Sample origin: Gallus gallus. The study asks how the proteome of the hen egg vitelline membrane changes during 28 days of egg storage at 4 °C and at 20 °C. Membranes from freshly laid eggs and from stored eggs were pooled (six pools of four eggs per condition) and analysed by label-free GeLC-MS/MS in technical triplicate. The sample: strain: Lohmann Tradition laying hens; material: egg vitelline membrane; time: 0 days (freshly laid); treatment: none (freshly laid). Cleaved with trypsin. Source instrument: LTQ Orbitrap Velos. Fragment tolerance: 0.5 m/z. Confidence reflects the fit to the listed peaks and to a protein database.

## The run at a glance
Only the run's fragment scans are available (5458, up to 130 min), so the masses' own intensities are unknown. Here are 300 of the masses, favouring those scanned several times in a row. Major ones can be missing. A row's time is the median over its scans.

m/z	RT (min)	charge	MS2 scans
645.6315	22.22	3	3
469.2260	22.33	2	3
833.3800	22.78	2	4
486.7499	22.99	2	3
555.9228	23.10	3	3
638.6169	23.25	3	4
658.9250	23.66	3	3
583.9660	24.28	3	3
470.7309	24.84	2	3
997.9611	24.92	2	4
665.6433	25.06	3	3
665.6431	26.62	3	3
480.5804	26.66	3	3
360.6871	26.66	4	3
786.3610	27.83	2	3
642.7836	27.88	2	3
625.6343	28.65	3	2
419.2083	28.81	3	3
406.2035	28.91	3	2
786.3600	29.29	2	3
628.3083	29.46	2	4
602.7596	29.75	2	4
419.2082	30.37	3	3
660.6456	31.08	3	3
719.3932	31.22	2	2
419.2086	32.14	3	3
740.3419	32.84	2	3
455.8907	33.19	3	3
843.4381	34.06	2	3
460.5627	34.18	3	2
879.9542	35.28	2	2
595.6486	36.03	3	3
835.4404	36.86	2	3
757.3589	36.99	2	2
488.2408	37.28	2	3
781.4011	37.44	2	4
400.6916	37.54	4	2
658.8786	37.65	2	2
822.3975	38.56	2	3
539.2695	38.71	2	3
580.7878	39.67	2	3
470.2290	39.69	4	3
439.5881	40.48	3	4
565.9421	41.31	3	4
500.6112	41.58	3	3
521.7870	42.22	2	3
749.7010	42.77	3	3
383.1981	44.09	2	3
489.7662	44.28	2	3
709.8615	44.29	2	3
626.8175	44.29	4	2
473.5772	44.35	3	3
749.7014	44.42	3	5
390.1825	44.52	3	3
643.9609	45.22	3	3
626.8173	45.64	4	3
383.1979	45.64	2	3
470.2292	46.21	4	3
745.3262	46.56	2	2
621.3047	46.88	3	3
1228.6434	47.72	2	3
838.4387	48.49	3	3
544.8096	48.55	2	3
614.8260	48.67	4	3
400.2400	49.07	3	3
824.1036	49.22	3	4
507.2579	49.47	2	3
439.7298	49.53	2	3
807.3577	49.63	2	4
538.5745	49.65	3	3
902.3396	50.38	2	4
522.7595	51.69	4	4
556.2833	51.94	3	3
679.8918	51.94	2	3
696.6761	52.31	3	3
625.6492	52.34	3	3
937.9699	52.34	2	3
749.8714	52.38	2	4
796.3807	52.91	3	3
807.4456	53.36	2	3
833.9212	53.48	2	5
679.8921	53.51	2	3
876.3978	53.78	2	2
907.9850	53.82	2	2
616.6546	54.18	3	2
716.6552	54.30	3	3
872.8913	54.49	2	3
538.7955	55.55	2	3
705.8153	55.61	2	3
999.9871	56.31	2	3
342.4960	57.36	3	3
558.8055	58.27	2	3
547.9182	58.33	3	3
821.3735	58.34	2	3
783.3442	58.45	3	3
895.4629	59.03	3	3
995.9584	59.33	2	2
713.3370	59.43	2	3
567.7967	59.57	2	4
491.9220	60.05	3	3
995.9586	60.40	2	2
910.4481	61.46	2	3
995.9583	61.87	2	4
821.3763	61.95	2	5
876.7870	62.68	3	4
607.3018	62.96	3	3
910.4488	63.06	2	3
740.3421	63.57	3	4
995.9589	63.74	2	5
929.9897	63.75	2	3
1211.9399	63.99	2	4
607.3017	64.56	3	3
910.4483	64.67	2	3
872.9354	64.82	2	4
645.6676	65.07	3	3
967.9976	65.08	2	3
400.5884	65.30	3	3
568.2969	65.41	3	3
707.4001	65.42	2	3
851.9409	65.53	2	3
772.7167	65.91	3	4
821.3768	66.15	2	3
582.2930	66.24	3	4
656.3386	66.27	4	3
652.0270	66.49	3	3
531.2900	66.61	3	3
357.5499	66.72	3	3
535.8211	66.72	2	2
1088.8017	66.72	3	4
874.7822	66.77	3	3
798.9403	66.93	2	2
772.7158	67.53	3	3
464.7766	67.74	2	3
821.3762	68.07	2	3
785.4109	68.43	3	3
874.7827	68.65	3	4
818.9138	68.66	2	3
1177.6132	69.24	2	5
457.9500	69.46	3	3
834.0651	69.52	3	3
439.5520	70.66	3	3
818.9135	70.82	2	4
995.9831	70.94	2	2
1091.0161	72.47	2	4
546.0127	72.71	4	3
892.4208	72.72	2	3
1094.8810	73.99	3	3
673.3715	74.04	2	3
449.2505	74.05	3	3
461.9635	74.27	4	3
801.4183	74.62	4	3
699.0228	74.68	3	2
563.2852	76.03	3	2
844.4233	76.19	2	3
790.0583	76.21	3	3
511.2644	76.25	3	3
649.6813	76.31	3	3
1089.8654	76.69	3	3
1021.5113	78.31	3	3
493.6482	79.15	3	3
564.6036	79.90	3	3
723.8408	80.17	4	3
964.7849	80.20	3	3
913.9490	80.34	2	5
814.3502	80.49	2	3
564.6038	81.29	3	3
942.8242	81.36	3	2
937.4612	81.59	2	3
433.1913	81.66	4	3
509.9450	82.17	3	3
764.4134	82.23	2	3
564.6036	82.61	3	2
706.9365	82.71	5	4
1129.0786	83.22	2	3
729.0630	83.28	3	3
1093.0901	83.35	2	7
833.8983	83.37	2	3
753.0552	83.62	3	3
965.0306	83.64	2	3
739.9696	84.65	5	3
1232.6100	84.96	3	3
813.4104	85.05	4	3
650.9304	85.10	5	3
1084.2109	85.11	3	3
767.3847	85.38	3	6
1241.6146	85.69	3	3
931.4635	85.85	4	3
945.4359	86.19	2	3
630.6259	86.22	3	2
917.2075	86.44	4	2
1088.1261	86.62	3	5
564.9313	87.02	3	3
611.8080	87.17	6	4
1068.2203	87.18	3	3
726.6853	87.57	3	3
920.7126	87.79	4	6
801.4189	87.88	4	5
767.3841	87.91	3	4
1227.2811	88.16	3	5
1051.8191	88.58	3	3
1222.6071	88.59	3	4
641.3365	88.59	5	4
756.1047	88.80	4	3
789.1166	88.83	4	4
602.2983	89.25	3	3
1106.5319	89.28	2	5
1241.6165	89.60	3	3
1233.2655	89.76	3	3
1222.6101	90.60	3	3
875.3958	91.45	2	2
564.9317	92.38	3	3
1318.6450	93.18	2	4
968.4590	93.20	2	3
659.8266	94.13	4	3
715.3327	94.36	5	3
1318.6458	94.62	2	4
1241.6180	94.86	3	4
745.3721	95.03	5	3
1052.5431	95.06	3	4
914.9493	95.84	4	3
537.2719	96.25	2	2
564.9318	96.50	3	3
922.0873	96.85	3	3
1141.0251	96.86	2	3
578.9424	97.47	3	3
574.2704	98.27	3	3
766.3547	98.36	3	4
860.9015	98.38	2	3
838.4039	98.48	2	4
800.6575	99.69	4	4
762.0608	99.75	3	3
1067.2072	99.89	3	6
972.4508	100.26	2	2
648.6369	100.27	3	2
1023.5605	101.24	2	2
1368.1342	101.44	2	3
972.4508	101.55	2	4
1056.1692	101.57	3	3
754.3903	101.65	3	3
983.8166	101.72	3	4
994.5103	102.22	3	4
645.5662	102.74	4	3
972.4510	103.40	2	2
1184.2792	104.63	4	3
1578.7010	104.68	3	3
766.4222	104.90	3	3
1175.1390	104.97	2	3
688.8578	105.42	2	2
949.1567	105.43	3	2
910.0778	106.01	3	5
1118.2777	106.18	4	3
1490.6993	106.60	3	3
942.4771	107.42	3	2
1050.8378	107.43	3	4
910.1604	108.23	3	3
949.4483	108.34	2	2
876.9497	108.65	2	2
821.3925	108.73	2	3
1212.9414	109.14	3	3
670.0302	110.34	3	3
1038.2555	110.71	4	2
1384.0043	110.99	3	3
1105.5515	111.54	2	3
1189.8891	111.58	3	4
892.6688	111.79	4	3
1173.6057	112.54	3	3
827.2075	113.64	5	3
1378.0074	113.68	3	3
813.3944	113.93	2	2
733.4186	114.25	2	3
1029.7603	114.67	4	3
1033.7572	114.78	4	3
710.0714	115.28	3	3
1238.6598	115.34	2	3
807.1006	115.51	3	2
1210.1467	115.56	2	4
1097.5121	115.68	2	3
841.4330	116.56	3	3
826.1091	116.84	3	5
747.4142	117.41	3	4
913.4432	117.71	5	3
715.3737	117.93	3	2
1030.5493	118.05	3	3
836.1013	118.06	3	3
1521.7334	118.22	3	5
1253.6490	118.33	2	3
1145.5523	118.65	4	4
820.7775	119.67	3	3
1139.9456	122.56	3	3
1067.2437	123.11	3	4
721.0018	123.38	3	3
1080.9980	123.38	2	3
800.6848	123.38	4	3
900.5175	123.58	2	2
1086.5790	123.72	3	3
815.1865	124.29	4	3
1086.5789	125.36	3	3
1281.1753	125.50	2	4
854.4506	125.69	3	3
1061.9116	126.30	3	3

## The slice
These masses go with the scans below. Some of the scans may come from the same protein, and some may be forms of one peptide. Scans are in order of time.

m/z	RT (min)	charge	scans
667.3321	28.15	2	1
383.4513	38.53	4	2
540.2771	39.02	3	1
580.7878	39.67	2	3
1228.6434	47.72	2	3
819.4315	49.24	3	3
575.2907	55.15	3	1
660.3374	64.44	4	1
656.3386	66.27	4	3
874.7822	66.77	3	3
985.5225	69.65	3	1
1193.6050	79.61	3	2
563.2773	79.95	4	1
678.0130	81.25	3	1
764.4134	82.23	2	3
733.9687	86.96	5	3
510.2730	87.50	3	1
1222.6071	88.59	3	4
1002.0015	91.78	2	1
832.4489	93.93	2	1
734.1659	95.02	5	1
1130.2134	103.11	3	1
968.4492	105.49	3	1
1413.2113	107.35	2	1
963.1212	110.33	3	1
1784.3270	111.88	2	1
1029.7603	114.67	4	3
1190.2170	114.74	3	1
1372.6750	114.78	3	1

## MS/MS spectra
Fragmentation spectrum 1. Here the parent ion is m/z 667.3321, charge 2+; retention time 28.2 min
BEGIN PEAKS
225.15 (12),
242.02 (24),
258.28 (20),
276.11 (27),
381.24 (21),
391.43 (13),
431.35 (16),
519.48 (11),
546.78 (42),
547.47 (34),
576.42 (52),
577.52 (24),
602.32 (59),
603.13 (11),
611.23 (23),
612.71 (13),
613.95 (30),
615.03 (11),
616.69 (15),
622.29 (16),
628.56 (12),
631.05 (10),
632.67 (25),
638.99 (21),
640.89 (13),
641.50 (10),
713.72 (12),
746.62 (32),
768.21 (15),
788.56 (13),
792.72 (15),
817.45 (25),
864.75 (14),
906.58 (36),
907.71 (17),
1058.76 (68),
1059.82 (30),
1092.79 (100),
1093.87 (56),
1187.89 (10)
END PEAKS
Fragment ions: 276.11 is y2 +EK, 391.43 is y3 +D, 519.48 is y4 +K, 576.42 is y5 +G, 746.62 is y7 +AV, 906.58 is y8 +C[+57.0215], 1092.79 is y9 +W, 546.78 is y9^2+, 611.23 is y10^2+ +Q, 1058.76 is b9, 1187.89 is b10 +E, 258.28 is y2-18, 225.15 is b2-17, 641.50 is b5-18, 577.52 is y5 isotope, 907.71 is y8 isotope, 1059.82 is b9 isotope, 1093.87 is y9 isotope
Ranked matches:
* IQWC[+57.0215]AVGKDEK: 0.99
From: Ovotransferrin (P02789)

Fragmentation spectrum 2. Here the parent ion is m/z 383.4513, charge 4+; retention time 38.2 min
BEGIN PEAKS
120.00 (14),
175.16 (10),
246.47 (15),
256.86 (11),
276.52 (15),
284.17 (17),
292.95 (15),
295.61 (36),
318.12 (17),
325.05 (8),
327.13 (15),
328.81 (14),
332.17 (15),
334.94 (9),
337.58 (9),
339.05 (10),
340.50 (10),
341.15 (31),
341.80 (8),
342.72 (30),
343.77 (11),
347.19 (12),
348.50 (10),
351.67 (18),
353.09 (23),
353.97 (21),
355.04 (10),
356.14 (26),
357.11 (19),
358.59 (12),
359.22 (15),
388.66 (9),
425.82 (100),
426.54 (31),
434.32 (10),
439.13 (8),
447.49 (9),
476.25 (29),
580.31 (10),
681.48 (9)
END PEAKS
Fragment ions: 175.16 is y1 +R, 295.61 is y5^2+, 425.82 is y7^2+ +LF, 476.25 is y8^2+ +T, 318.12 is y8^3+, 580.31 is b4, 681.48 is b5 +T, 341.15 is b5^2+
Ranked matches:
* M[+15.9949]REFTLFSATRR: 0.90
From: Olfactomedin-like protein 3 (OLFML3, Q25C36)

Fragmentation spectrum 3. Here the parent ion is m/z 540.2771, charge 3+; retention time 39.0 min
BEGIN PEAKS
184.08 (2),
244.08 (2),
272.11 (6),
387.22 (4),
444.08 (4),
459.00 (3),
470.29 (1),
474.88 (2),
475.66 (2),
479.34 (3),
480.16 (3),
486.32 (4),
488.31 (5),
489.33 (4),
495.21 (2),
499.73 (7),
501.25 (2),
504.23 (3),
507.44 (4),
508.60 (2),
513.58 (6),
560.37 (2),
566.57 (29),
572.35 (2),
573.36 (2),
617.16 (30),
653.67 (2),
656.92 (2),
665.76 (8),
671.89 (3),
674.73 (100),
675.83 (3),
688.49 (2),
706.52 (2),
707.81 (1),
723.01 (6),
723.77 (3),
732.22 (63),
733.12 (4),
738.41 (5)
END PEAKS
Fragment ions: 479.34 is y8^2+, 566.57 is y10^2+ +SS, 617.16 is y11^2+ +T, 732.22 is y13^2+ +DD, 387.22 is b3 +[+57.0215]-VDD, 244.08 is a2, 674.73 is y12^2+ or b12^2+
Ranked matches:
* [+57.0215]-VDDTSSAFITPRPR: 0.85
From: Zona pellucida sperm-binding protein 3 (ZP3, P79762)

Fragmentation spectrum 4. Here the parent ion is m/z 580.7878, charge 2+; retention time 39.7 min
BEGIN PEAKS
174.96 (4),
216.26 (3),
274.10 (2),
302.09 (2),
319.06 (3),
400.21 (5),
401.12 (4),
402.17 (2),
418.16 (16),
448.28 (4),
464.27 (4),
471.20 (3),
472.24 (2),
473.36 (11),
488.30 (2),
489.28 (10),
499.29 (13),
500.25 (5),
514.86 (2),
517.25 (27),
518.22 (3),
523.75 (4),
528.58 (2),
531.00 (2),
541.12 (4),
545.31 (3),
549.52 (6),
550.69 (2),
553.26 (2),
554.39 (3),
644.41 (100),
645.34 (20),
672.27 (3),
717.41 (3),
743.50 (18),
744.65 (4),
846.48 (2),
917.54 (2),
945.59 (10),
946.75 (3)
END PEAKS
Fragment ions: none
Ranked matches: no confident match

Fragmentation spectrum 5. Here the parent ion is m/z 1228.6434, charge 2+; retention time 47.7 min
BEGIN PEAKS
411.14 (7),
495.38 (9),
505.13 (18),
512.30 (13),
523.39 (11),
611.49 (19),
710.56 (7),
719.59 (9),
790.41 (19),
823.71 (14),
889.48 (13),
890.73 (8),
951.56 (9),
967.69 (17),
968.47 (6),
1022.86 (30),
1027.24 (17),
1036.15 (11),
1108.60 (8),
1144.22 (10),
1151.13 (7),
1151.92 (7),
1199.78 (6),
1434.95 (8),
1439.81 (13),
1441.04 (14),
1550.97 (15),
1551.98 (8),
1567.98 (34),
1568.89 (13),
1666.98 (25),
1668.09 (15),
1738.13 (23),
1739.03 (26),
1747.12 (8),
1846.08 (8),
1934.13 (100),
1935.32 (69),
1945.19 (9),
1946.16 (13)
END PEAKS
Fragment ions: 411.14 is y3 +VHR, 512.30 is y4 +T, 611.49 is y5 +V, 710.56 is y6 +V, 823.71 is y7 +L, 951.56 is y8 +Q, 1022.86 is y9 +A, 1151.92 is y10 +E, 1439.81 is y12 +C[+57.0215]Q, 1567.98 is y13 +Q, 1666.98 is y14 +V, 1738.13 is y15 +A, 1934.13 is y17 +PV, 967.69 is y17^2+, 1036.15 is y18^2+ +H, 523.39 is b6, 719.59 is b8 +PV, 790.41 is b9 +A, 889.48 is b10 +V, 1434.95 is b14, 1747.12 is b17 +AQL, 1846.08 is b18 +V, 1945.19 is b19 +V, 1550.97 is y13-17, 1027.24 is y18-18^2+, 505.13 is b6-18, 495.38 is a6 or y4-17, 1551.98 is y13-17 isotope, 1568.89 is y13 isotope, 1668.09 is y14 isotope, 1739.03 is y15 isotope, 1935.32 is y17 isotope, 1946.16 is b19 isotope
Ranked matches:
* AVAGSHPVAVQC[+57.0215]QEAQLVVTVHR: 0.99
From: Zona pellucida sperm-binding protein 3 (ZP3, P79762)

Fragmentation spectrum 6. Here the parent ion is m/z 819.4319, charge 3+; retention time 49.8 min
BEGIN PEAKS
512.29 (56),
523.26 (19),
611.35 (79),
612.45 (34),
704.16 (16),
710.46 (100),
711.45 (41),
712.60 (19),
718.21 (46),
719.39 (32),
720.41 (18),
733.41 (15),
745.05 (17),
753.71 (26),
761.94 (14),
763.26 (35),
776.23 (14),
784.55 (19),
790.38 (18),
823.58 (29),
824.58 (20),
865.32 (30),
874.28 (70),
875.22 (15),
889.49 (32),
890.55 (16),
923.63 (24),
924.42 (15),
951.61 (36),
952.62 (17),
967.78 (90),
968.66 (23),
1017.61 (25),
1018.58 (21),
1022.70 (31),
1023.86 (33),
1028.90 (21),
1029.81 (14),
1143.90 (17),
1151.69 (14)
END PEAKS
The same neutral mass as scan 5, at another charge, but 2 min later. Recurring here: scan 5's y4, y5, y6, y7, y8, y9, y10 and y17^2+.
Fragment ions: 512.29 is y4, 611.35 is y5 +V, 710.46 is y6 +V, 823.58 is y7 +L, 951.61 is y8 +Q, 1022.70 is y9 +A, 1151.69 is y10 +E, 784.55 is y13^2+ +QC[+57.0215]Q, 967.78 is y17^2+, 1143.90 is y21^2+, 523.26 is b6, 790.38 is b9 +PVA, 889.49 is b10 +V, 1017.61 is b11 +Q, 718.21 is b14^2+ +C[+57.0215]QE, 753.71 is b15^2+ +A, 874.28 is b17^2+ +QL, 923.63 is b18^2+ +V, 1023.86 is b20^2+ +VT, 612.45 is y5 isotope, 711.45 is y6 isotope, 824.58 is y7 isotope, 890.55 is b10 isotope, 952.62 is y8 isotope
Ranked matches:
* AVAGSHPVAVQC[+57.0215]QEAQLVVTVHR: 0.99
From: Zona pellucida sperm-binding protein 3 (ZP3, P79762)

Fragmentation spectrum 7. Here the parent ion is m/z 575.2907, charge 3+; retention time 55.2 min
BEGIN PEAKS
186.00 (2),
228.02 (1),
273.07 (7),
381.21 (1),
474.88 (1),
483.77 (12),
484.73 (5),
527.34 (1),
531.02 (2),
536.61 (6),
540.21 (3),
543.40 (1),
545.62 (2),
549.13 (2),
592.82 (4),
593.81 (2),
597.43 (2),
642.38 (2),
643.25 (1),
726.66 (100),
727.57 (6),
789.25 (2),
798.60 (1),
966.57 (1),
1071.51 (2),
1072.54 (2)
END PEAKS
Fragment ions: 1071.51 is y8, 536.61 is y8^2+, 592.82 is y9^2+ +I, 273.07 is b2 +[+57.0215]-TN, 540.21 is b5 +PAV, 726.66 is y12^2+ or b12^2+, 1072.54 is y8 isotope
Ranked matches:
* [+57.0215]-TNPAVIPIEC[+57.0215]HYPR: 0.35
From: Zona pellucida sperm-binding protein 3 (ZP3, P79762), if the peptide is right

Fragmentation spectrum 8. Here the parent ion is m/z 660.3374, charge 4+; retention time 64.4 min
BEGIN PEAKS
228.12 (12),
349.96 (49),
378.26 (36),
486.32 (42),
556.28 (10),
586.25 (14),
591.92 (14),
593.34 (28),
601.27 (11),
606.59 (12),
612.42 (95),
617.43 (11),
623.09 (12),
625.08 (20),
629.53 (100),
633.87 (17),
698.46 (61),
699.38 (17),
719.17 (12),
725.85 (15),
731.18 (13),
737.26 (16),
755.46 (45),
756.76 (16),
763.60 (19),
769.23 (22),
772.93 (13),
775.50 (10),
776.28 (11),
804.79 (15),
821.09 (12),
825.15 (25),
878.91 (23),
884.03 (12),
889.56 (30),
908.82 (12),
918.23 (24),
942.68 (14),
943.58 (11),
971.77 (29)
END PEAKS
Fragment ions: 486.32 is y4, 601.27 is y5 +D, 698.46 is y6 +P, 349.96 is y6^2+, 755.46 is y7 +G, 378.26 is y7^2+, 228.12 is b2 +NL, 617.43 is b5 +IYI, 737.26 is b12^2+, 821.09 is b14^2+ +PA, 878.91 is b15^2+ +D, 586.25 is b15^3+, 942.68 is b16^2+ +Q, 804.79 is y15^2+ or y21^3+, 699.38 is y6 isotope
Ranked matches:
* NLIYITC[+57.0215]H[+15.9949]LKVTPADQGPDPQNK: 0.40
* NLIYITC[+57.0215]HLKVTP[+15.9949]ADQGPDPQNK: 0.30
From: Zona pellucida sperm-binding protein 3 (ZP3, P79762), if the peptide is right

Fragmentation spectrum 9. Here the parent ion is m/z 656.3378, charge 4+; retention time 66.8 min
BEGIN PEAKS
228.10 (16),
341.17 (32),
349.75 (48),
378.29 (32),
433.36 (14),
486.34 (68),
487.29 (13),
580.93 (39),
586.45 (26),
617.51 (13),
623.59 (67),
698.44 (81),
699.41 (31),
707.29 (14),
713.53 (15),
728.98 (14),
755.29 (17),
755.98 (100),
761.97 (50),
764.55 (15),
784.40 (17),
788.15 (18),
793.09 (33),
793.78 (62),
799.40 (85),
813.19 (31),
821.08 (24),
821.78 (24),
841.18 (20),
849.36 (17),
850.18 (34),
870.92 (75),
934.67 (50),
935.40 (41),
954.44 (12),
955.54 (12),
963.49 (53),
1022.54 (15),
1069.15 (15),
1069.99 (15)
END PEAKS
Fragment ions: 486.34 is y4, 698.44 is y6 +PD, 349.75 is y6^2+, 755.29 is y7 +G, 378.29 is y7^2+, 799.40 is y21^3+, 228.10 is b2 +NL, 341.17 is b3 +I, 617.51 is b5 +YI, 728.98 is b12^2+, 813.19 is b14^2+ +PA, 870.92 is b15^2+ +D, 580.93 is b15^3+, 934.67 is b16^2+ +Q, 623.59 is b16^3+, 963.49 is b17^2+ +G, 1069.15 is b19^2+ +PD, 788.15 is b21^3+ +PQ, 707.29 is y19^3+ or b19-18^3+, 954.44 is b17-18^2+ or b17-17^2+, 487.29 is y4 isotope, 699.41 is y6 isotope
Ranked matches:
* NLIYITC[+57.0215]HLKVTPADQGPDPQNK: 0.99
From: Zona pellucida sperm-binding protein 3 (ZP3, P79762)

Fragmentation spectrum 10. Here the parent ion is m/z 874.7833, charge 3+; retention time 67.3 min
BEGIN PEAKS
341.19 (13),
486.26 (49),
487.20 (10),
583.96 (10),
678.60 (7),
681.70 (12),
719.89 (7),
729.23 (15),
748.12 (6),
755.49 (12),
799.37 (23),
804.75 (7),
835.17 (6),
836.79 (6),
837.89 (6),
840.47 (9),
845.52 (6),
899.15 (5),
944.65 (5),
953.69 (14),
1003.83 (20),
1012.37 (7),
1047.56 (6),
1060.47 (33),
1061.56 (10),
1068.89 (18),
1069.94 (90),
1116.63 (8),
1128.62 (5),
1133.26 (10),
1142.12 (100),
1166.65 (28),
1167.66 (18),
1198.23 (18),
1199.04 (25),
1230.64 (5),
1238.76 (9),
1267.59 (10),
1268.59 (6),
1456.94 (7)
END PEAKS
Same neutral mass as scan 9, in a different charge state. Recurring here: that scan's b3, b12^2+, b19^2+, y4, y7 and y21^3+.
Fragment ions: 486.26 is y4, 755.49 is y7 +GPD, 1069.94 is y10 +ADQ, 1166.65 is y11 +P, 583.96 is y11^2+, 1267.59 is y12 +T, 748.12 is y14^2+ +KV, 1003.83 is y18^2+, 1060.47 is y19^2+ +I, 1198.23 is y21^2+ +IY, 799.37 is y21^3+, 341.19 is b3 +NLI, 1128.62 is b9, 678.60 is b11^2+ +KV, 1456.94 is b12 +T, 729.23 is b12^2+, 1068.89 is b19^2+, 719.89 is b12-18^2+, 1238.76 is b22^2+ or b10-18, 487.20 is y4 isotope, 1167.66 is y11 isotope, 1268.59 is y12 isotope
Ranked matches:
* NLIYITC[+57.0215]HLKVTPADQGPDPQNK: 0.99
From: Zona pellucida sperm-binding protein 3 (ZP3, P79762)

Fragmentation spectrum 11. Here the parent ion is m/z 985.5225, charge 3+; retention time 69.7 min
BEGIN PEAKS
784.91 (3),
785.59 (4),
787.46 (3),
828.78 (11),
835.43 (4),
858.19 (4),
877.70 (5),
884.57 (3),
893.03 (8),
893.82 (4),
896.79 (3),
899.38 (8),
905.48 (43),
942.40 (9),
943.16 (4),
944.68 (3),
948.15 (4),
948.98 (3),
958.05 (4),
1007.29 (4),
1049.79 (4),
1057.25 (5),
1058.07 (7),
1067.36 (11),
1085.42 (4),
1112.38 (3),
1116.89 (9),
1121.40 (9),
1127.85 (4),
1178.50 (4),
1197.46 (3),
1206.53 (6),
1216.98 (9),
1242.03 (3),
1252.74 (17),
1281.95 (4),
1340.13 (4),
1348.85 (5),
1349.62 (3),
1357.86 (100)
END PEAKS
Fragment ions: 877.70 is y8, 1067.36 is y19^2+, 1116.89 is y20^2+ +V, 1216.98 is y22^2+ +AE, 958.05 is b18^2+, 1121.40 is b20^2+ +YY, 899.38 is y25-18^3+, 905.48 is y25^3+ or b17-18^2+
Ranked matches:
* LKPIAAEVYEHTEGSTTSYYAVAVVKK: 0.90
From: Ovotransferrin (P02789)

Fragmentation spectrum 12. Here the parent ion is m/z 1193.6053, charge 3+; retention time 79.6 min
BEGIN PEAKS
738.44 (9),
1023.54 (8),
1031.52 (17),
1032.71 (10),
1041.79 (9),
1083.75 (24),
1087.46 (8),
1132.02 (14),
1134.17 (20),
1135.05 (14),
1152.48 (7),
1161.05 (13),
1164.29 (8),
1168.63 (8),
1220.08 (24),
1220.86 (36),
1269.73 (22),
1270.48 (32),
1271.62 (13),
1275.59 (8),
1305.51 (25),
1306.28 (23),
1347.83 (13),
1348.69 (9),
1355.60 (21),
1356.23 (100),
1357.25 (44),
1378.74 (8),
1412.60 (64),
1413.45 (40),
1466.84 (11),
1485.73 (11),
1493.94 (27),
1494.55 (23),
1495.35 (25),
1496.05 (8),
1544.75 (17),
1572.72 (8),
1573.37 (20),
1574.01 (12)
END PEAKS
Fragment ions: 1031.52 is y9, 1168.63 is y10 +H, 1378.74 is y12 +PL, 1083.75 is y19^2+, 1134.17 is y20^2+ +T, 1220.08 is y22^2+ +TA, 1269.73 is y23^2+ +V, 1305.51 is y24^2+ +A, 1355.60 is y25^2+ +T, 1412.60 is y26^2+ +I, 1493.94 is y27^2+ +Y, 1544.75 is y28^2+ +T, 738.44 is b7-18, 1023.54 is b10-18, 1572.72 is y29^2+ or b30-18^2+, 1032.71 is y9 isotope
Ranked matches:
* GEFTGTYITAVTATSNEIKESPLHGTQNTINKR: 0.90
From: Avidin (AVD, P02701)

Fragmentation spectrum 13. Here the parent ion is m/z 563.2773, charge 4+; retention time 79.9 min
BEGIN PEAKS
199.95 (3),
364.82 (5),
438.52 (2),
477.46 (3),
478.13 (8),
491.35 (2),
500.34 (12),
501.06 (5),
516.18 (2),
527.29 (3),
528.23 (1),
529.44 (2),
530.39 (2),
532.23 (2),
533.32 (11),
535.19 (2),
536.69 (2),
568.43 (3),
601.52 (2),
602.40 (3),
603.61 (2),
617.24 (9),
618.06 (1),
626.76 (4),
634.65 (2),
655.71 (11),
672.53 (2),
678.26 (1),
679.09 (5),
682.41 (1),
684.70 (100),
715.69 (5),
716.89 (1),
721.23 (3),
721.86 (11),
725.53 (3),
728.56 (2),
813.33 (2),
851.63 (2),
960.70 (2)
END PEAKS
Fragment ions: 602.40 is y6, 500.34 is y9^2+ +FHL, 601.52 is y11^2+ +SD, 655.71 is y18^3+, 684.70 is y19^3+ +S, 617.24 is y17^3+ or b12-18^2+
Ranked matches:
* AQSDFGVDTKSDFHLFGPPGK: 0.98
From: Ovotransferrin (P02789)

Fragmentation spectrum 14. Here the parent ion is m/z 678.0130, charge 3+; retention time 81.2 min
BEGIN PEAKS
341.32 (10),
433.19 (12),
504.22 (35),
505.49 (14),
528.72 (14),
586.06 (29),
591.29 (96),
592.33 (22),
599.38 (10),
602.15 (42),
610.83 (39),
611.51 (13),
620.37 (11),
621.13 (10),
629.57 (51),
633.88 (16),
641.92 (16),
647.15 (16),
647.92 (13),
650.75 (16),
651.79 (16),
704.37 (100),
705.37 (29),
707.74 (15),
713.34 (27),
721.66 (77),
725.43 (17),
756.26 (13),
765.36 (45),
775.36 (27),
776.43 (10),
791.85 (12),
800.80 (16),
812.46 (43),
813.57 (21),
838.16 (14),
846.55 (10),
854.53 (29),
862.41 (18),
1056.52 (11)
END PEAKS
Fragment ions: 433.19 is y3 +EER, 504.22 is y4 +A, 591.29 is y5 +S, 704.37 is y6 +L, 775.36 is y7 +A, 862.41 is y8 +S, 610.83 is y11^2+ +PFN, 846.55 is y15^2+, 341.32 is b3 +AIR, 725.43 is b6 +PTW, 812.46 is b7 +S, 1056.52 is b9 +PF, 528.72 is b9^2+, 586.06 is b10^2+ +N, 629.57 is b11^2+ +S, 721.66 is b13^2+ +AL, 765.36 is b14^2+ +S, 620.37 is b11-18^2+, 592.33 is y5 isotope, 705.37 is y6 isotope, 776.43 is y7 isotope, 813.57 is b7 isotope
Ranked matches:
* AIRPTWSPFNSALSAEER: 0.99
From: Zona pellucida sperm-binding protein 3 (ZP3, P79762)

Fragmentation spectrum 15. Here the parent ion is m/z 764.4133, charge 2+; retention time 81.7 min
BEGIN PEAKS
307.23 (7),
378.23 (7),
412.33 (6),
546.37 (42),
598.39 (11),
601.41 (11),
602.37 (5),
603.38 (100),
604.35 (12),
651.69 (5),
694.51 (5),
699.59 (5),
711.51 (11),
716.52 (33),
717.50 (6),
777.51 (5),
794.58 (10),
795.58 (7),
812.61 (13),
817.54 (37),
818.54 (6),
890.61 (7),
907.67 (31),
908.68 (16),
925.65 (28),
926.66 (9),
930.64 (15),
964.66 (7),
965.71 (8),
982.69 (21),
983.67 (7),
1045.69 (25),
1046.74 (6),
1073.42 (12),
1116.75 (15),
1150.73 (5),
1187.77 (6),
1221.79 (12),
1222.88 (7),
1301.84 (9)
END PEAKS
Fragment ions: 307.23 is y2 +C[+57.0215]K, 378.23 is y3 +A, 546.37 is y5 +PA, 603.38 is y6 +G, 716.52 is y7 +L, 817.54 is y8 +T, 930.64 is y9 +L, 1045.69 is y10 +D, 1116.75 is y11 +A, 1187.77 is y12 +A, 1301.84 is y13 +N, 651.69 is y13^2+, 412.33 is b4, 598.39 is b6 +AD, 711.51 is b7 +L, 812.61 is b8 +T, 925.65 is b9 +L, 982.69 is b10 +G, 1150.73 is b12 +PA, 1221.79 is b13 +A, 694.51 is b7-17, 794.58 is b8-18, 907.67 is b9-18, 964.66 is b10-18, 965.71 is b10-17, 604.35 is y6 isotope, 717.50 is y7 isotope, 818.54 is y8 isotope, 908.68 is b9-18 isotope, 926.66 is b9 isotope, 983.67 is b10 isotope, 1046.74 is y10 isotope, 1222.88 is b13 isotope
Ranked matches:
* LINAADLTLGPAAC[+57.0215]K: 0.99
From: Zona pellucida sperm-binding protein 3 (ZP3, P79762)

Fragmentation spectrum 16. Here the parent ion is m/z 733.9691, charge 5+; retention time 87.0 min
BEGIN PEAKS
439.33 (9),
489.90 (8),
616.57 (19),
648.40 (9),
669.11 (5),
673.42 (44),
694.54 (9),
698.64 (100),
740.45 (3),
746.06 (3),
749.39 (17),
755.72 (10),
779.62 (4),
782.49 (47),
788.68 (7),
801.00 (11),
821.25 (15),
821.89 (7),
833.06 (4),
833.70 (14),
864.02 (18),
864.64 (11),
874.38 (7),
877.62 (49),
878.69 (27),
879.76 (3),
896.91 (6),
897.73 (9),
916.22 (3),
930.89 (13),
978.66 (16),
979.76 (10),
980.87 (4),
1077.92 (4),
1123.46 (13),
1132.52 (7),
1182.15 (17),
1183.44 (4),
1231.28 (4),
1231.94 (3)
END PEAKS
Fragment ions: 877.62 is y7, 439.33 is y7^2+, 978.66 is y8 +T, 489.90 is y8^2+, 1077.92 is y9 +V, 746.06 is y13^2+, 1231.28 is b24^2+, 821.25 is b24^3+, 864.02 is b25^3+ +Q, 930.89 is b27^3+ +VT, 1123.46 is b22-18^2+ or b22-17^2+, 878.69 is y7 isotope, 979.76 is y8 isotope
Ranked matches:
* HSSLNAAHNTVTFAAGLHEC[+57.0215]GSVVQVTPDTLIYR: 0.60
From: Zona pellucida sperm-binding protein 3 (ZP3, P79762), if the peptide is right

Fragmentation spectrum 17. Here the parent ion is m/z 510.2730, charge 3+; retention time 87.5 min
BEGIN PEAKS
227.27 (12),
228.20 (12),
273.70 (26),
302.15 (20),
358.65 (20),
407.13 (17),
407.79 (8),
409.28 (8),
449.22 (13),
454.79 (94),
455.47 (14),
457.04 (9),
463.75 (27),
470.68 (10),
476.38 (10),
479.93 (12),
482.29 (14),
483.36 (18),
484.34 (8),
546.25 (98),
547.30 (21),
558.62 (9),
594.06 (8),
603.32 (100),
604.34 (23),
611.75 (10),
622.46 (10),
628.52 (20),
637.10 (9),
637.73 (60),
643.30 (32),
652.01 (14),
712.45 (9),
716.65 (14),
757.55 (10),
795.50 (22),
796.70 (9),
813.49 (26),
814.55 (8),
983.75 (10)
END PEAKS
Relative to scan 15, the neutral mass is about 0.99 Da heavier. Recurring here: scan 15's y5, y6 and y13^2+.
Fragment ions: 449.22 is y4, 546.25 is y5 +P, 273.70 is y5^2+, 603.32 is y6 +G, 358.65 is y7^2+ +L, 409.28 is y8^2+ +T, 652.01 is y13^2+, 227.27 is b2 +LI, 712.45 is b7, 813.49 is b8 +T, 407.13 is b8^2+, 463.75 is b9^2+ +L, 983.75 is b10 +G, 611.75 is b13^2+ +PAA, 795.50 is b8-18, 454.79 is b9-18^2+, 483.36 is b10-18^2+, 547.30 is y5 isotope, 604.34 is y6 isotope, 796.70 is b8-18 isotope, 814.55 is b8 isotope
Ranked matches:
* LIN[+0.9840]AADLTLGPAAC[+57.0215]K: 0.95
From: Zona pellucida sperm-binding protein 3 (ZP3, P79762)

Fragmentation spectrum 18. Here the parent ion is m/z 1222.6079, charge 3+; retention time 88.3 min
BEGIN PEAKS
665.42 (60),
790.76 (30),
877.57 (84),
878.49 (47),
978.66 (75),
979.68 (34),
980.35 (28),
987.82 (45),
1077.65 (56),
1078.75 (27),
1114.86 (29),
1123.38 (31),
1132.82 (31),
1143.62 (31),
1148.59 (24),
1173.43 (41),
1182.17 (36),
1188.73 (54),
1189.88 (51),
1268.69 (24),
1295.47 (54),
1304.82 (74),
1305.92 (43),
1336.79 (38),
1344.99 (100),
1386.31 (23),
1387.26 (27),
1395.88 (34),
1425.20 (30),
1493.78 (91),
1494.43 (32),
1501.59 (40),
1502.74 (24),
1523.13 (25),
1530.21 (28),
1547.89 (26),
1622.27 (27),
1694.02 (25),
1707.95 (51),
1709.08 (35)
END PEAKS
Fragment ions: 665.42 is y5, 877.57 is y7 +PD, 978.66 is y8 +T, 1077.65 is y9 +V, 1304.82 is y11 +VQ, 1547.89 is y14 +GSV, 1707.95 is y15 +C[+57.0215], 987.82 is y17^2+ +HE, 1143.62 is y21^2+, 1425.20 is y26^2+, 790.76 is b16^2+, 980.35 is b19^2+ +LHE, 1295.47 is b25^2+, 1344.99 is b26^2+ +V, 1501.59 is b29^2+ +TPD, 1386.31 is b27-18^2+, 878.49 is y7 isotope, 979.68 is y8 isotope, 1078.75 is y9 isotope, 1305.92 is y11 isotope, 1709.08 is y15 isotope
Ranked matches:
* HSSLNAAHNTVTFAAGLHEC[+57.0215]GSVVQVTPDTLIYR: 0.90
From: Zona pellucida sperm-binding protein 3 (ZP3, P79762)

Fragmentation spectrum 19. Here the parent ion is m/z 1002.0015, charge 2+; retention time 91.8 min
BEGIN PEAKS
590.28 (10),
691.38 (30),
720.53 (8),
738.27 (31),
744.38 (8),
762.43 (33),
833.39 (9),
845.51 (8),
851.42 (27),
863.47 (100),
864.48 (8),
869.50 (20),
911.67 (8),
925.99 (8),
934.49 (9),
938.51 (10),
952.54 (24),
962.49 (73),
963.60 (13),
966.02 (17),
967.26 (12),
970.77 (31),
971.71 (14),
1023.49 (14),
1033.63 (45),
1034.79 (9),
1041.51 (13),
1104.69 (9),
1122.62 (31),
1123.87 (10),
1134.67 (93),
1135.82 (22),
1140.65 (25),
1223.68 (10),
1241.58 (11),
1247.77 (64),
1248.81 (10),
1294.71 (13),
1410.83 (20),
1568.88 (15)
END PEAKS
Fragment ions: 590.28 is y5, 691.38 is y6 +T, 762.43 is y7 +A, 863.47 is y8 +T, 962.49 is y9 +V, 1033.63 is y10 +A, 1134.67 is y11 +T, 1247.77 is y12 +I, 1410.83 is y13 +Y, 1568.88 is y15 +GT, 869.50 is b8, 1041.51 is b10 +TA, 1140.65 is b11 +V, 1241.58 is b12 +T, 744.38 is y7-18, 845.51 is y8-18, 851.42 is b8-18, 952.54 is b9-18, 1023.49 is b10-18, 1122.62 is b11-18, 1223.68 is b12-18, 1294.71 is b13-18, 864.48 is y8 isotope, 963.60 is y9 isotope, 1034.79 is y10 isotope, 1135.82 is y11 isotope, 1248.81 is y12 isotope
Ranked matches:
* GEFTGTYITAVTATSNEIK: 0.99
From: Avidin (AVD, P02701)

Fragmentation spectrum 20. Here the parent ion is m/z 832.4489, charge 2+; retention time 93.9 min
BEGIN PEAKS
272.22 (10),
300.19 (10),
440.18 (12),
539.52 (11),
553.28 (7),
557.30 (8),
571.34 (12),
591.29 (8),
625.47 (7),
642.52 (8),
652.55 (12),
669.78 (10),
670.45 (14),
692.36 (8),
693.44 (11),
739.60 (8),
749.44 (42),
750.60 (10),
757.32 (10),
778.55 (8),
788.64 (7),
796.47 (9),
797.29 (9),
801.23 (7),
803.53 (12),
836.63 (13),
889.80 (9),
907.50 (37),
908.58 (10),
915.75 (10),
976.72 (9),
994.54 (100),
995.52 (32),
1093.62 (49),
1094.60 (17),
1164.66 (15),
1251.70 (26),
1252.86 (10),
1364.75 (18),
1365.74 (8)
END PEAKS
Fragment ions: 591.29 is y5, 692.36 is y6 +T, 749.44 is y7 +G, 836.63 is y8 +S, 907.50 is y9 +A, 994.54 is y10 +S, 1093.62 is y11 +V, 1164.66 is y12 +A, 1251.70 is y13 +S, 1364.75 is y14 +L, 300.19 is b2 +WL, 571.34 is b5 +LSA, 670.45 is b6 +V, 757.32 is b7 +S, 553.28 is b5-18, 652.55 is b6-18, 272.22 is a2, 642.52 is a6, 750.60 is y7 isotope, 908.58 is y9 isotope, 995.52 is y10 isotope, 1094.60 is y11 isotope, 1252.86 is y13 isotope, 1365.74 is y14 isotope
Ranked matches:
* WLLSAVSASGTTETLK: 0.99
From: Vitellogenin-2 (VTG2, P02845)

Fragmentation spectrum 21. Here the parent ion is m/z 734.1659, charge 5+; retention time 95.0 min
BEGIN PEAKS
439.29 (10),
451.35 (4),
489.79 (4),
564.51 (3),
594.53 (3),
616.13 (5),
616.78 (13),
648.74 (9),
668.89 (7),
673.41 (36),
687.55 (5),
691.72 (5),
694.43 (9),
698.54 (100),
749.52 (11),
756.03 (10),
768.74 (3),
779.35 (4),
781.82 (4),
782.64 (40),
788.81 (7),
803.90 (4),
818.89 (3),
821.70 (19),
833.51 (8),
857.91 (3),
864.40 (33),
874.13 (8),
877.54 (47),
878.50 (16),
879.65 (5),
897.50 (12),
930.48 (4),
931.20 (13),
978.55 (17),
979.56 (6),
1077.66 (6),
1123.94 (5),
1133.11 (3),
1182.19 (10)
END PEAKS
Fragment ions: 451.35 is y3 +IYR, 564.51 is y4 +L, 877.54 is y7 +PDT, 439.29 is y7^2+, 978.55 is y8 +T, 489.79 is y8^2+, 1077.66 is y9 +V, 1182.19 is b23^2+, 821.70 is b24^3+ +V, 864.40 is b25^3+ +Q, 897.50 is b26^3+ +V, 931.20 is b27^3+ +T, 878.50 is y7 isotope, 979.56 is y8 isotope
Ranked matches:
* HSSLNAAHN[+0.9840]TVTFAAGLHEC[+57.0215]GSVVQVTPDTLIYR: 0.40
* HSSLN[+0.9840]AAHNTVTFAAGLHEC[+57.0215]GSVVQVTPDTLIYR: 0.40
From: Zona pellucida sperm-binding protein 3 (ZP3, P79762), if the peptide is right

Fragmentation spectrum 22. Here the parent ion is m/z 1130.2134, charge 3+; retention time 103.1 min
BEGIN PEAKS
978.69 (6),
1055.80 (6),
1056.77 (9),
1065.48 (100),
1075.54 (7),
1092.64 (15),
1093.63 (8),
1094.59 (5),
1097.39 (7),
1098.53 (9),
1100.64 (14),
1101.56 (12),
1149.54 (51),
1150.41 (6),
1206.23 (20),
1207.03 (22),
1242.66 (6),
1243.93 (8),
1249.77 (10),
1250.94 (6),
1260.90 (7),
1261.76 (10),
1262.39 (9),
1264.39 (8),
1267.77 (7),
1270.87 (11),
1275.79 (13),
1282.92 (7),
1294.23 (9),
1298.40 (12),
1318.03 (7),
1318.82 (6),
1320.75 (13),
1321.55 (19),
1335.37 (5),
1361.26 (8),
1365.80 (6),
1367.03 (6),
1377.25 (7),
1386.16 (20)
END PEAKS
Fragment ions: 1065.48 is y19^2+, 1149.54 is y21^2+ +PA, 1206.23 is y22^2+ +N, 1320.75 is y24^2+ +TQ, 1207.03 is b21^2+, 1242.66 is b11-18, 1100.64 is y20^2+ or b19^2+
Ranked matches:
* EVDYLETQNPAPPC[+71.0371]VEVDEVLMEKQAATAK: 0.35
From: Olfactomedin-like protein 3 (OLFML3, Q25C36), if the peptide is right

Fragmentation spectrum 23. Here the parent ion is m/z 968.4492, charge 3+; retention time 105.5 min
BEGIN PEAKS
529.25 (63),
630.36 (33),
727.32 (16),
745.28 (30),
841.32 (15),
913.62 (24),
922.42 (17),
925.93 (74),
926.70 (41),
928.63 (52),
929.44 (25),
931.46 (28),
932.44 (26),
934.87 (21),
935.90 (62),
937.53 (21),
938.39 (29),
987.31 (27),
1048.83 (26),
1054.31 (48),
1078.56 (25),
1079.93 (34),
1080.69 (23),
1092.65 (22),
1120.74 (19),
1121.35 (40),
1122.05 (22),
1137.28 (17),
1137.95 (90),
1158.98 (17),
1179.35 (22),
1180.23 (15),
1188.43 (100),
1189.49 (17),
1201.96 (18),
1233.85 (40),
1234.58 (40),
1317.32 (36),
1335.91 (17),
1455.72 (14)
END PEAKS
Fragment ions: 529.25 is y4, 630.36 is y5 +T, 745.28 is y6 +D, 931.46 is y7 +W, 1078.56 is y8 +M[+15.9949], 1201.96 is y20^2+, 928.63 is b8, 1455.72 is b13, 913.62 is b16^2+ +IEQ, 987.31 is b17^2+ +M[+15.9949], 1079.93 is b18^2+ +W, 1137.95 is b19^2+ +D, 1188.43 is b20^2+ +T, 727.32 is y6-18, 1179.35 is b20-18^2+, 929.44 is b8 isotope
Ranked matches:
* NIC[+57.0215]LAKLDPDSLDIEQM[+15.9949]WDTPC[+57.0215]PR: 0.90
From: Olfactomedin-like protein 3 (OLFML3, Q25C36)

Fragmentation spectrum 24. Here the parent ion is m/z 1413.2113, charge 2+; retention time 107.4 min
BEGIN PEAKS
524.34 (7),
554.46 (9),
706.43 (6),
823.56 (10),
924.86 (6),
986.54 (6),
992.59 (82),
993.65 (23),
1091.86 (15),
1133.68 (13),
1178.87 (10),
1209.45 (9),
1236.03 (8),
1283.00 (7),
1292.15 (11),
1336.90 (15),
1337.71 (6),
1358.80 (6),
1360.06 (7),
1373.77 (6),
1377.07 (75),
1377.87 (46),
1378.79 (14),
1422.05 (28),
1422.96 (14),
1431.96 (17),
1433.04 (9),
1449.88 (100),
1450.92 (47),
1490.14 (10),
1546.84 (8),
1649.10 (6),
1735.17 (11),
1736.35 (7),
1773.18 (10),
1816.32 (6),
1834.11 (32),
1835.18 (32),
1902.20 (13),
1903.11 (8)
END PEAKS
Fragment ions: 554.46 is y4, 924.86 is y8, 1377.07 is y12, 1490.14 is y13 +L, 1735.17 is y16 +SGT, 1834.11 is y17 +V, 992.59 is b8, 1091.86 is b9 +V, 1178.87 is b10 +S, 1236.03 is b11 +G, 1336.90 is b12 +T, 1449.88 is b13 +L, 1546.84 is b14 +P, 1773.18 is b16 +PE, 1902.20 is b17 +E, 1358.80 is y12-18, 1360.06 is y12-17, 1816.32 is y17-18, 1431.96 is b13-18, 1209.45 is b22-18^2+, 1422.05 is a13, 993.65 is b8 isotope, 1337.71 is b12 isotope, 1377.87 is y12 isotope, 1450.92 is b13 isotope, 1736.35 is y16 isotope, 1835.18 is y17 isotope, 1903.11 is b17 isotope
Ranked matches:
* SRVQC[+57.0215]VFDVSGTLPPEEASLVYFPK: 0.99
From: Olfactomedin-like protein 3 (OLFML3, Q25C36)

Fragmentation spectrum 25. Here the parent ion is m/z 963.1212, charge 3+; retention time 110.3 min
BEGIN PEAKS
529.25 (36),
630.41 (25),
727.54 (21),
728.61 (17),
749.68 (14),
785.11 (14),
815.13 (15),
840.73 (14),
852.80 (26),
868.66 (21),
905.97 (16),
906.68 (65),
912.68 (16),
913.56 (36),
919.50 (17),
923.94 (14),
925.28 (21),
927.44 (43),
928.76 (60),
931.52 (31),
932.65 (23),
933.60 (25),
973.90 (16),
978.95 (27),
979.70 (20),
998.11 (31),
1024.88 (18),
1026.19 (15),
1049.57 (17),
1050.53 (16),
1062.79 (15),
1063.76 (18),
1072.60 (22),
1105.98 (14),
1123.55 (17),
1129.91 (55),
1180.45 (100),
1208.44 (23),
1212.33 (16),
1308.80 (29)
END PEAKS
Relative to scan 23, the neutral mass is about 15.98 Da lighter. Shared peaks include that scan's b8, b16^2+, y4, y5 and y7. Shifted by that mass, divided by the ion's charge: scan 23's b17^2+ to 978.95, b19^2+ to 1129.91, b20^2+ to 1180.45.
Fragment ions: 529.25 is y4, 630.41 is y5 +T, 931.52 is y7 +WD, 925.28 is y23^3+, 928.76 is b8, 785.11 is b14^2+, 913.56 is b16^2+ +EQ, 978.95 is b17^2+ +M, 1129.91 is b19^2+ +WD, 1180.45 is b20^2+ +T, 1308.80 is b22^2+ +PC[+57.0215], 1123.55 is b10-17, 840.73 is b15-18^2+, 932.65 is y7 isotope
Ranked matches:
* NIC[+57.0215]LAKLDPDSLDIEQMWDTPC[+57.0215]PR: 0.90
From: Olfactomedin-like protein 3 (OLFML3, Q25C36)

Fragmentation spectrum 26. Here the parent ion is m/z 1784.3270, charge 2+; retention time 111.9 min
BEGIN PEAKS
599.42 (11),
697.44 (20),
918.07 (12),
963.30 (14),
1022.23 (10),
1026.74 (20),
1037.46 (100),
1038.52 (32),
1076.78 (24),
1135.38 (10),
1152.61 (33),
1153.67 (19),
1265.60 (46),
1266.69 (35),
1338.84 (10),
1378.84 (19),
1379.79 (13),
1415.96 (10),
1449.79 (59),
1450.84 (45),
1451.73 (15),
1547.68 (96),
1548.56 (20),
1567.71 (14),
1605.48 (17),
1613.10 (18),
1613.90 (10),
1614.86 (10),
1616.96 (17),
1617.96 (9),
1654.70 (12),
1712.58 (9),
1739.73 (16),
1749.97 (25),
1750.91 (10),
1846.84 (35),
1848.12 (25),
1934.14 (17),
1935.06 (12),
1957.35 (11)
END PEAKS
Fragment ions: 1037.46 is y9, 1152.61 is y10 +D, 1265.60 is y11 +I, 1378.84 is y12 +I, 1449.79 is y13 +A, 1613.10 is y14 +Y, 1749.97 is y15 +H, 1846.84 is y16 +P, 1934.14 is y17 +S, 1338.84 is y25^2+, 1654.70 is y31^2+, 963.30 is b9, 1076.78 is b10 +L, 1547.68 is b15, 1616.96 is b16-18, 1038.52 is y9 isotope, 1153.67 is y10 isotope, 1266.69 is y11 isotope, 1379.79 is y12 isotope, 1450.84 is y13 isotope, 1548.56 is b15 isotope, 1613.90 is y14 isotope, 1617.96 is b16-18 isotope, 1750.91 is y15 isotope, 1935.06 is y17 isotope
Ranked matches:
* LFVDSC[+57.0215]VAALSPDGDSSPHYAIIDFNGC[+57.0215]LVDGR: 0.90
From: Zona pellucida sperm-binding protein 3 (ZP3, P79762)

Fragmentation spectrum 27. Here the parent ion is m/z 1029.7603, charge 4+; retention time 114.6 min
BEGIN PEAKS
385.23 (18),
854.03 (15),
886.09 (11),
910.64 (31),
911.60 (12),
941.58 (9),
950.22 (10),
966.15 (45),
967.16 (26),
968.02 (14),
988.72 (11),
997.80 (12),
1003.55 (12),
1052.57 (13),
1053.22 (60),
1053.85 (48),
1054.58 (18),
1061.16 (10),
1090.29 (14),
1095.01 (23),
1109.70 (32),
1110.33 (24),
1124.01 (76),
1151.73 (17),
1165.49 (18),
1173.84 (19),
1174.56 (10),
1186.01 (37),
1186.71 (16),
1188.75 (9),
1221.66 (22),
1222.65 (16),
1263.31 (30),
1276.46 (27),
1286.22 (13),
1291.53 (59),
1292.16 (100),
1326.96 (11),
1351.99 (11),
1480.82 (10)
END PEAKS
Fragment ions: 385.23 is y3 +PLR, 1052.57 is y9, 1151.73 is y10 +V, 1351.99 is y12 +AE, 854.03 is y15^2+ +NIQ, 910.64 is y16^2+ +L, 1053.22 is y19^2+ +GDI, 1109.70 is y20^2+ +L, 1173.84 is y21^2+ +Q, 966.15 is y26^3+, 1061.16 is y28^3+ +ER, 1095.01 is y29^3+ +T, 1124.01 is y30^3+ +S, 1186.01 is y31^3+ +W, 1291.53 is y34^3+ +SDD, 1221.66 is b10, 886.09 is b15^2+, 950.22 is b16^2+ +Q, 1222.65 is b10 isotope
Ranked matches:
* LMSDDWSTERPFTGFQLGDILNIQAEVSTENHVPLR: 0.90
From: Zona pellucida sperm-binding protein 3 (ZP3, P79762)

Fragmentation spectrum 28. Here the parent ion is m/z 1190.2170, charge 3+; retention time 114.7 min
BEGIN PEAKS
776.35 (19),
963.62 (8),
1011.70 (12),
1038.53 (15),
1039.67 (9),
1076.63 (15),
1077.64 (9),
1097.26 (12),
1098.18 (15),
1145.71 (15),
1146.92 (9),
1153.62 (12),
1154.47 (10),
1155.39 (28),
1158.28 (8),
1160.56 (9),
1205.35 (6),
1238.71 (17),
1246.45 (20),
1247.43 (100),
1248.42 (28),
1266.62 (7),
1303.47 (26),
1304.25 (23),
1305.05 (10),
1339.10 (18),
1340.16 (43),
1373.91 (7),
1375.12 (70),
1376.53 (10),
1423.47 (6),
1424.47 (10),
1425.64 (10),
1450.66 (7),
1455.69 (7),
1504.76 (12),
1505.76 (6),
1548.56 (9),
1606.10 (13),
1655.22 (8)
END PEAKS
Against scan 26, the neutral mass is about 0.99 Da heavier. The peaks in common include scan 26's b9, b10 and y25^2+.
Fragment ions: 776.35 is y7, 1038.53 is y9 +FN[+0.9840], 1153.62 is y10 +D, 1266.62 is y11 +I, 1450.66 is y13 +AI, 1011.70 is y18^2+, 1155.39 is y21^2+ +DGD, 1247.43 is y23^2+ +SP, 1303.47 is y24^2+ +L, 1339.10 is y25^2+ +A, 1375.12 is y26^2+ +A, 1424.47 is y27^2+ +V, 1655.22 is y31^2+, 963.62 is b9, 1076.63 is b10 +L, 1145.71 is b11-18, 1039.67 is y9 isotope, 1077.64 is b10 isotope, 1154.47 is y10 isotope
Ranked matches:
* LFVDSC[+57.0215]VAALSPDGDSSPHYAIIDFN[+0.9840]GC[+57.0215]LVDGR: 0.95
From: Zona pellucida sperm-binding protein 3 (ZP3, P79762)

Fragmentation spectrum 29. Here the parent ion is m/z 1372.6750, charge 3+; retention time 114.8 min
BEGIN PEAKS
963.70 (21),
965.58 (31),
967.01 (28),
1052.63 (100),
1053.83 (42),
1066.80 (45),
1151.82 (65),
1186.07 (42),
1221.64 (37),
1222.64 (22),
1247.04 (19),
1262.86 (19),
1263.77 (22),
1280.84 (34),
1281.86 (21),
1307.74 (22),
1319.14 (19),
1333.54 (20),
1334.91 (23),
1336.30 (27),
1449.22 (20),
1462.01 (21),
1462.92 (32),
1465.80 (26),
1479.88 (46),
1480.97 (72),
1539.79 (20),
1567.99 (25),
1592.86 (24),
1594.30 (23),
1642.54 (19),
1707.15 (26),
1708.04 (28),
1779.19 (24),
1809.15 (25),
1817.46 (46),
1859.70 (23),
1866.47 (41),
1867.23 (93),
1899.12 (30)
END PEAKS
The same neutral mass as scan 27, at another charge and at about the same time. Recurring here: that scan's b10, y9, y10 and y31^3+.
Fragment ions: 965.58 is y8, 1052.63 is y9 +S, 1151.82 is y10 +V, 1280.84 is y11 +E, 1479.88 is y13 +QA, 1592.86 is y14 +I, 1707.15 is y15 +N, 1186.07 is y31^3+, 1221.64 is b10, 1465.80 is b12 +PF, 1899.12 is b16, 1319.14 is b23^2+, 1866.47 is b33^2+, 1263.77 is y11-17, 1462.01 is y13-18, 1262.86 is b22^2+ or y11-18, 1053.83 is y9 isotope, 1222.64 is b10 isotope, 1281.86 is y11 isotope, 1708.04 is y15 isotope
Ranked matches:
* LMSDDWSTERPFTGFQLGDILNIQAEVSTENHVPLR: 0.90
From: Zona pellucida sperm-binding protein 3 (ZP3, P79762)

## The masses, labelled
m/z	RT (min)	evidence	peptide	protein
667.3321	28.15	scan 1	IQWC[+57.0215]AVGKDEK	Ovotransferrin (P02789)
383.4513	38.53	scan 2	M[+15.9949]REFTLFSATRR	OLFML3
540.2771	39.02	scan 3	[+57.0215]-VDDTSSAFITPRPR	ZP3
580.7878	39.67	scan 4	no label	-
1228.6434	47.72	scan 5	AVAGSHPVAVQC[+57.0215]QEAQLVVTVHR	ZP3
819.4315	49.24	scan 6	AVAGSHPVAVQC[+57.0215]QEAQLVVTVHR	ZP3
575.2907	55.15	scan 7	[+57.0215]-TNPAVIPIEC[+57.0215]HYPR (only a guess)	ZP3, if the peptide is right
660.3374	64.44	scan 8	NLIYITC[+57.0215]H[+15.9949]LKVTPADQGPDPQNK (only a guess)	ZP3, if the peptide is right
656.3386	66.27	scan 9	NLIYITC[+57.0215]HLKVTPADQGPDPQNK	ZP3
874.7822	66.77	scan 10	NLIYITC[+57.0215]HLKVTPADQGPDPQNK	ZP3
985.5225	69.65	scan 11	LKPIAAEVYEHTEGSTTSYYAVAVVKK	Ovotransferrin (P02789)
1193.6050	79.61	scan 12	GEFTGTYITAVTATSNEIKESPLHGTQNTINKR	AVD
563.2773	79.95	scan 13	AQSDFGVDTKSDFHLFGPPGK	Ovotransferrin (P02789)
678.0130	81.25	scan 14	AIRPTWSPFNSALSAEER	ZP3
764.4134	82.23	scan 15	LINAADLTLGPAAC[+57.0215]K	ZP3
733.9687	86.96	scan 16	HSSLNAAHNTVTFAAGLHEC[+57.0215]GSVVQVTPDTLIYR (uncertain)	ZP3, if the peptide is right
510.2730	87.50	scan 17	LIN[+0.9840]AADLTLGPAAC[+57.0215]K	ZP3
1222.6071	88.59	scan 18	HSSLNAAHNTVTFAAGLHEC[+57.0215]GSVVQVTPDTLIYR	ZP3
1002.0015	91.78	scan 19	GEFTGTYITAVTATSNEIK	AVD
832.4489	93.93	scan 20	WLLSAVSASGTTETLK	VTG2
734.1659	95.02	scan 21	HSSLNAAHN[+0.9840]TVTFAAGLHEC[+57.0215]GSVVQVTPDTLIYR (only a guess)	ZP3, if the peptide is right
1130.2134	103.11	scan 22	EVDYLETQNPAPPC[+71.0371]VEVDEVLMEKQAATAK (only a guess)	OLFML3, if the peptide is right
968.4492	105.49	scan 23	NIC[+57.0215]LAKLDPDSLDIEQM[+15.9949]WDTPC[+57.0215]PR	OLFML3
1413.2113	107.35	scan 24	SRVQC[+57.0215]VFDVSGTLPPEEASLVYFPK	OLFML3
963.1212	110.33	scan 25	NIC[+57.0215]LAKLDPDSLDIEQMWDTPC[+57.0215]PR	OLFML3
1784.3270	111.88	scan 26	LFVDSC[+57.0215]VAALSPDGDSSPHYAIIDFNGC[+57.0215]LVDGR	ZP3
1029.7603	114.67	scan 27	LMSDDWSTERPFTGFQLGDILNIQAEVSTENHVPLR	ZP3
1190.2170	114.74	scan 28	LFVDSC[+57.0215]VAALSPDGDSSPHYAIIDFN[+0.9840]GC[+57.0215]LVDGR	ZP3
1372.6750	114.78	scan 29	LMSDDWSTERPFTGFQLGDILNIQAEVSTENHVPLR	ZP3

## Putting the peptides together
- Scans 1, 11 and 13: 3 peptides of Ovotransferrin (P02789). These scans cover residues 93-119, 289-309 and 364-374 of its 705 residues.
- Scans 2, 23, 24 and 25: 3 peptides of Olfactomedin-like protein 3 (OLFML3, Q25C36). These scans cover residues 184-195, 282-305 and 330-354 of its 392 residues. Scan 22 may belong here too.
- Scans 3, 5, 6, 9, 10, 14, 15, 17, 18, 26, 27, 28 and 29: 8 peptides of Zona pellucida sperm-binding protein 3 (ZP3, P79762). These scans cover residues 47-69, 77-125, 164-181, 188-270 and 289-311 of its 437 residues. Scans 7, 8, 16 and 21 may belong here too.
- Scans 12 and 19: 2 peptides of Avidin (AVD, P02701). These scans cover residues 51-83 of its 152 residues.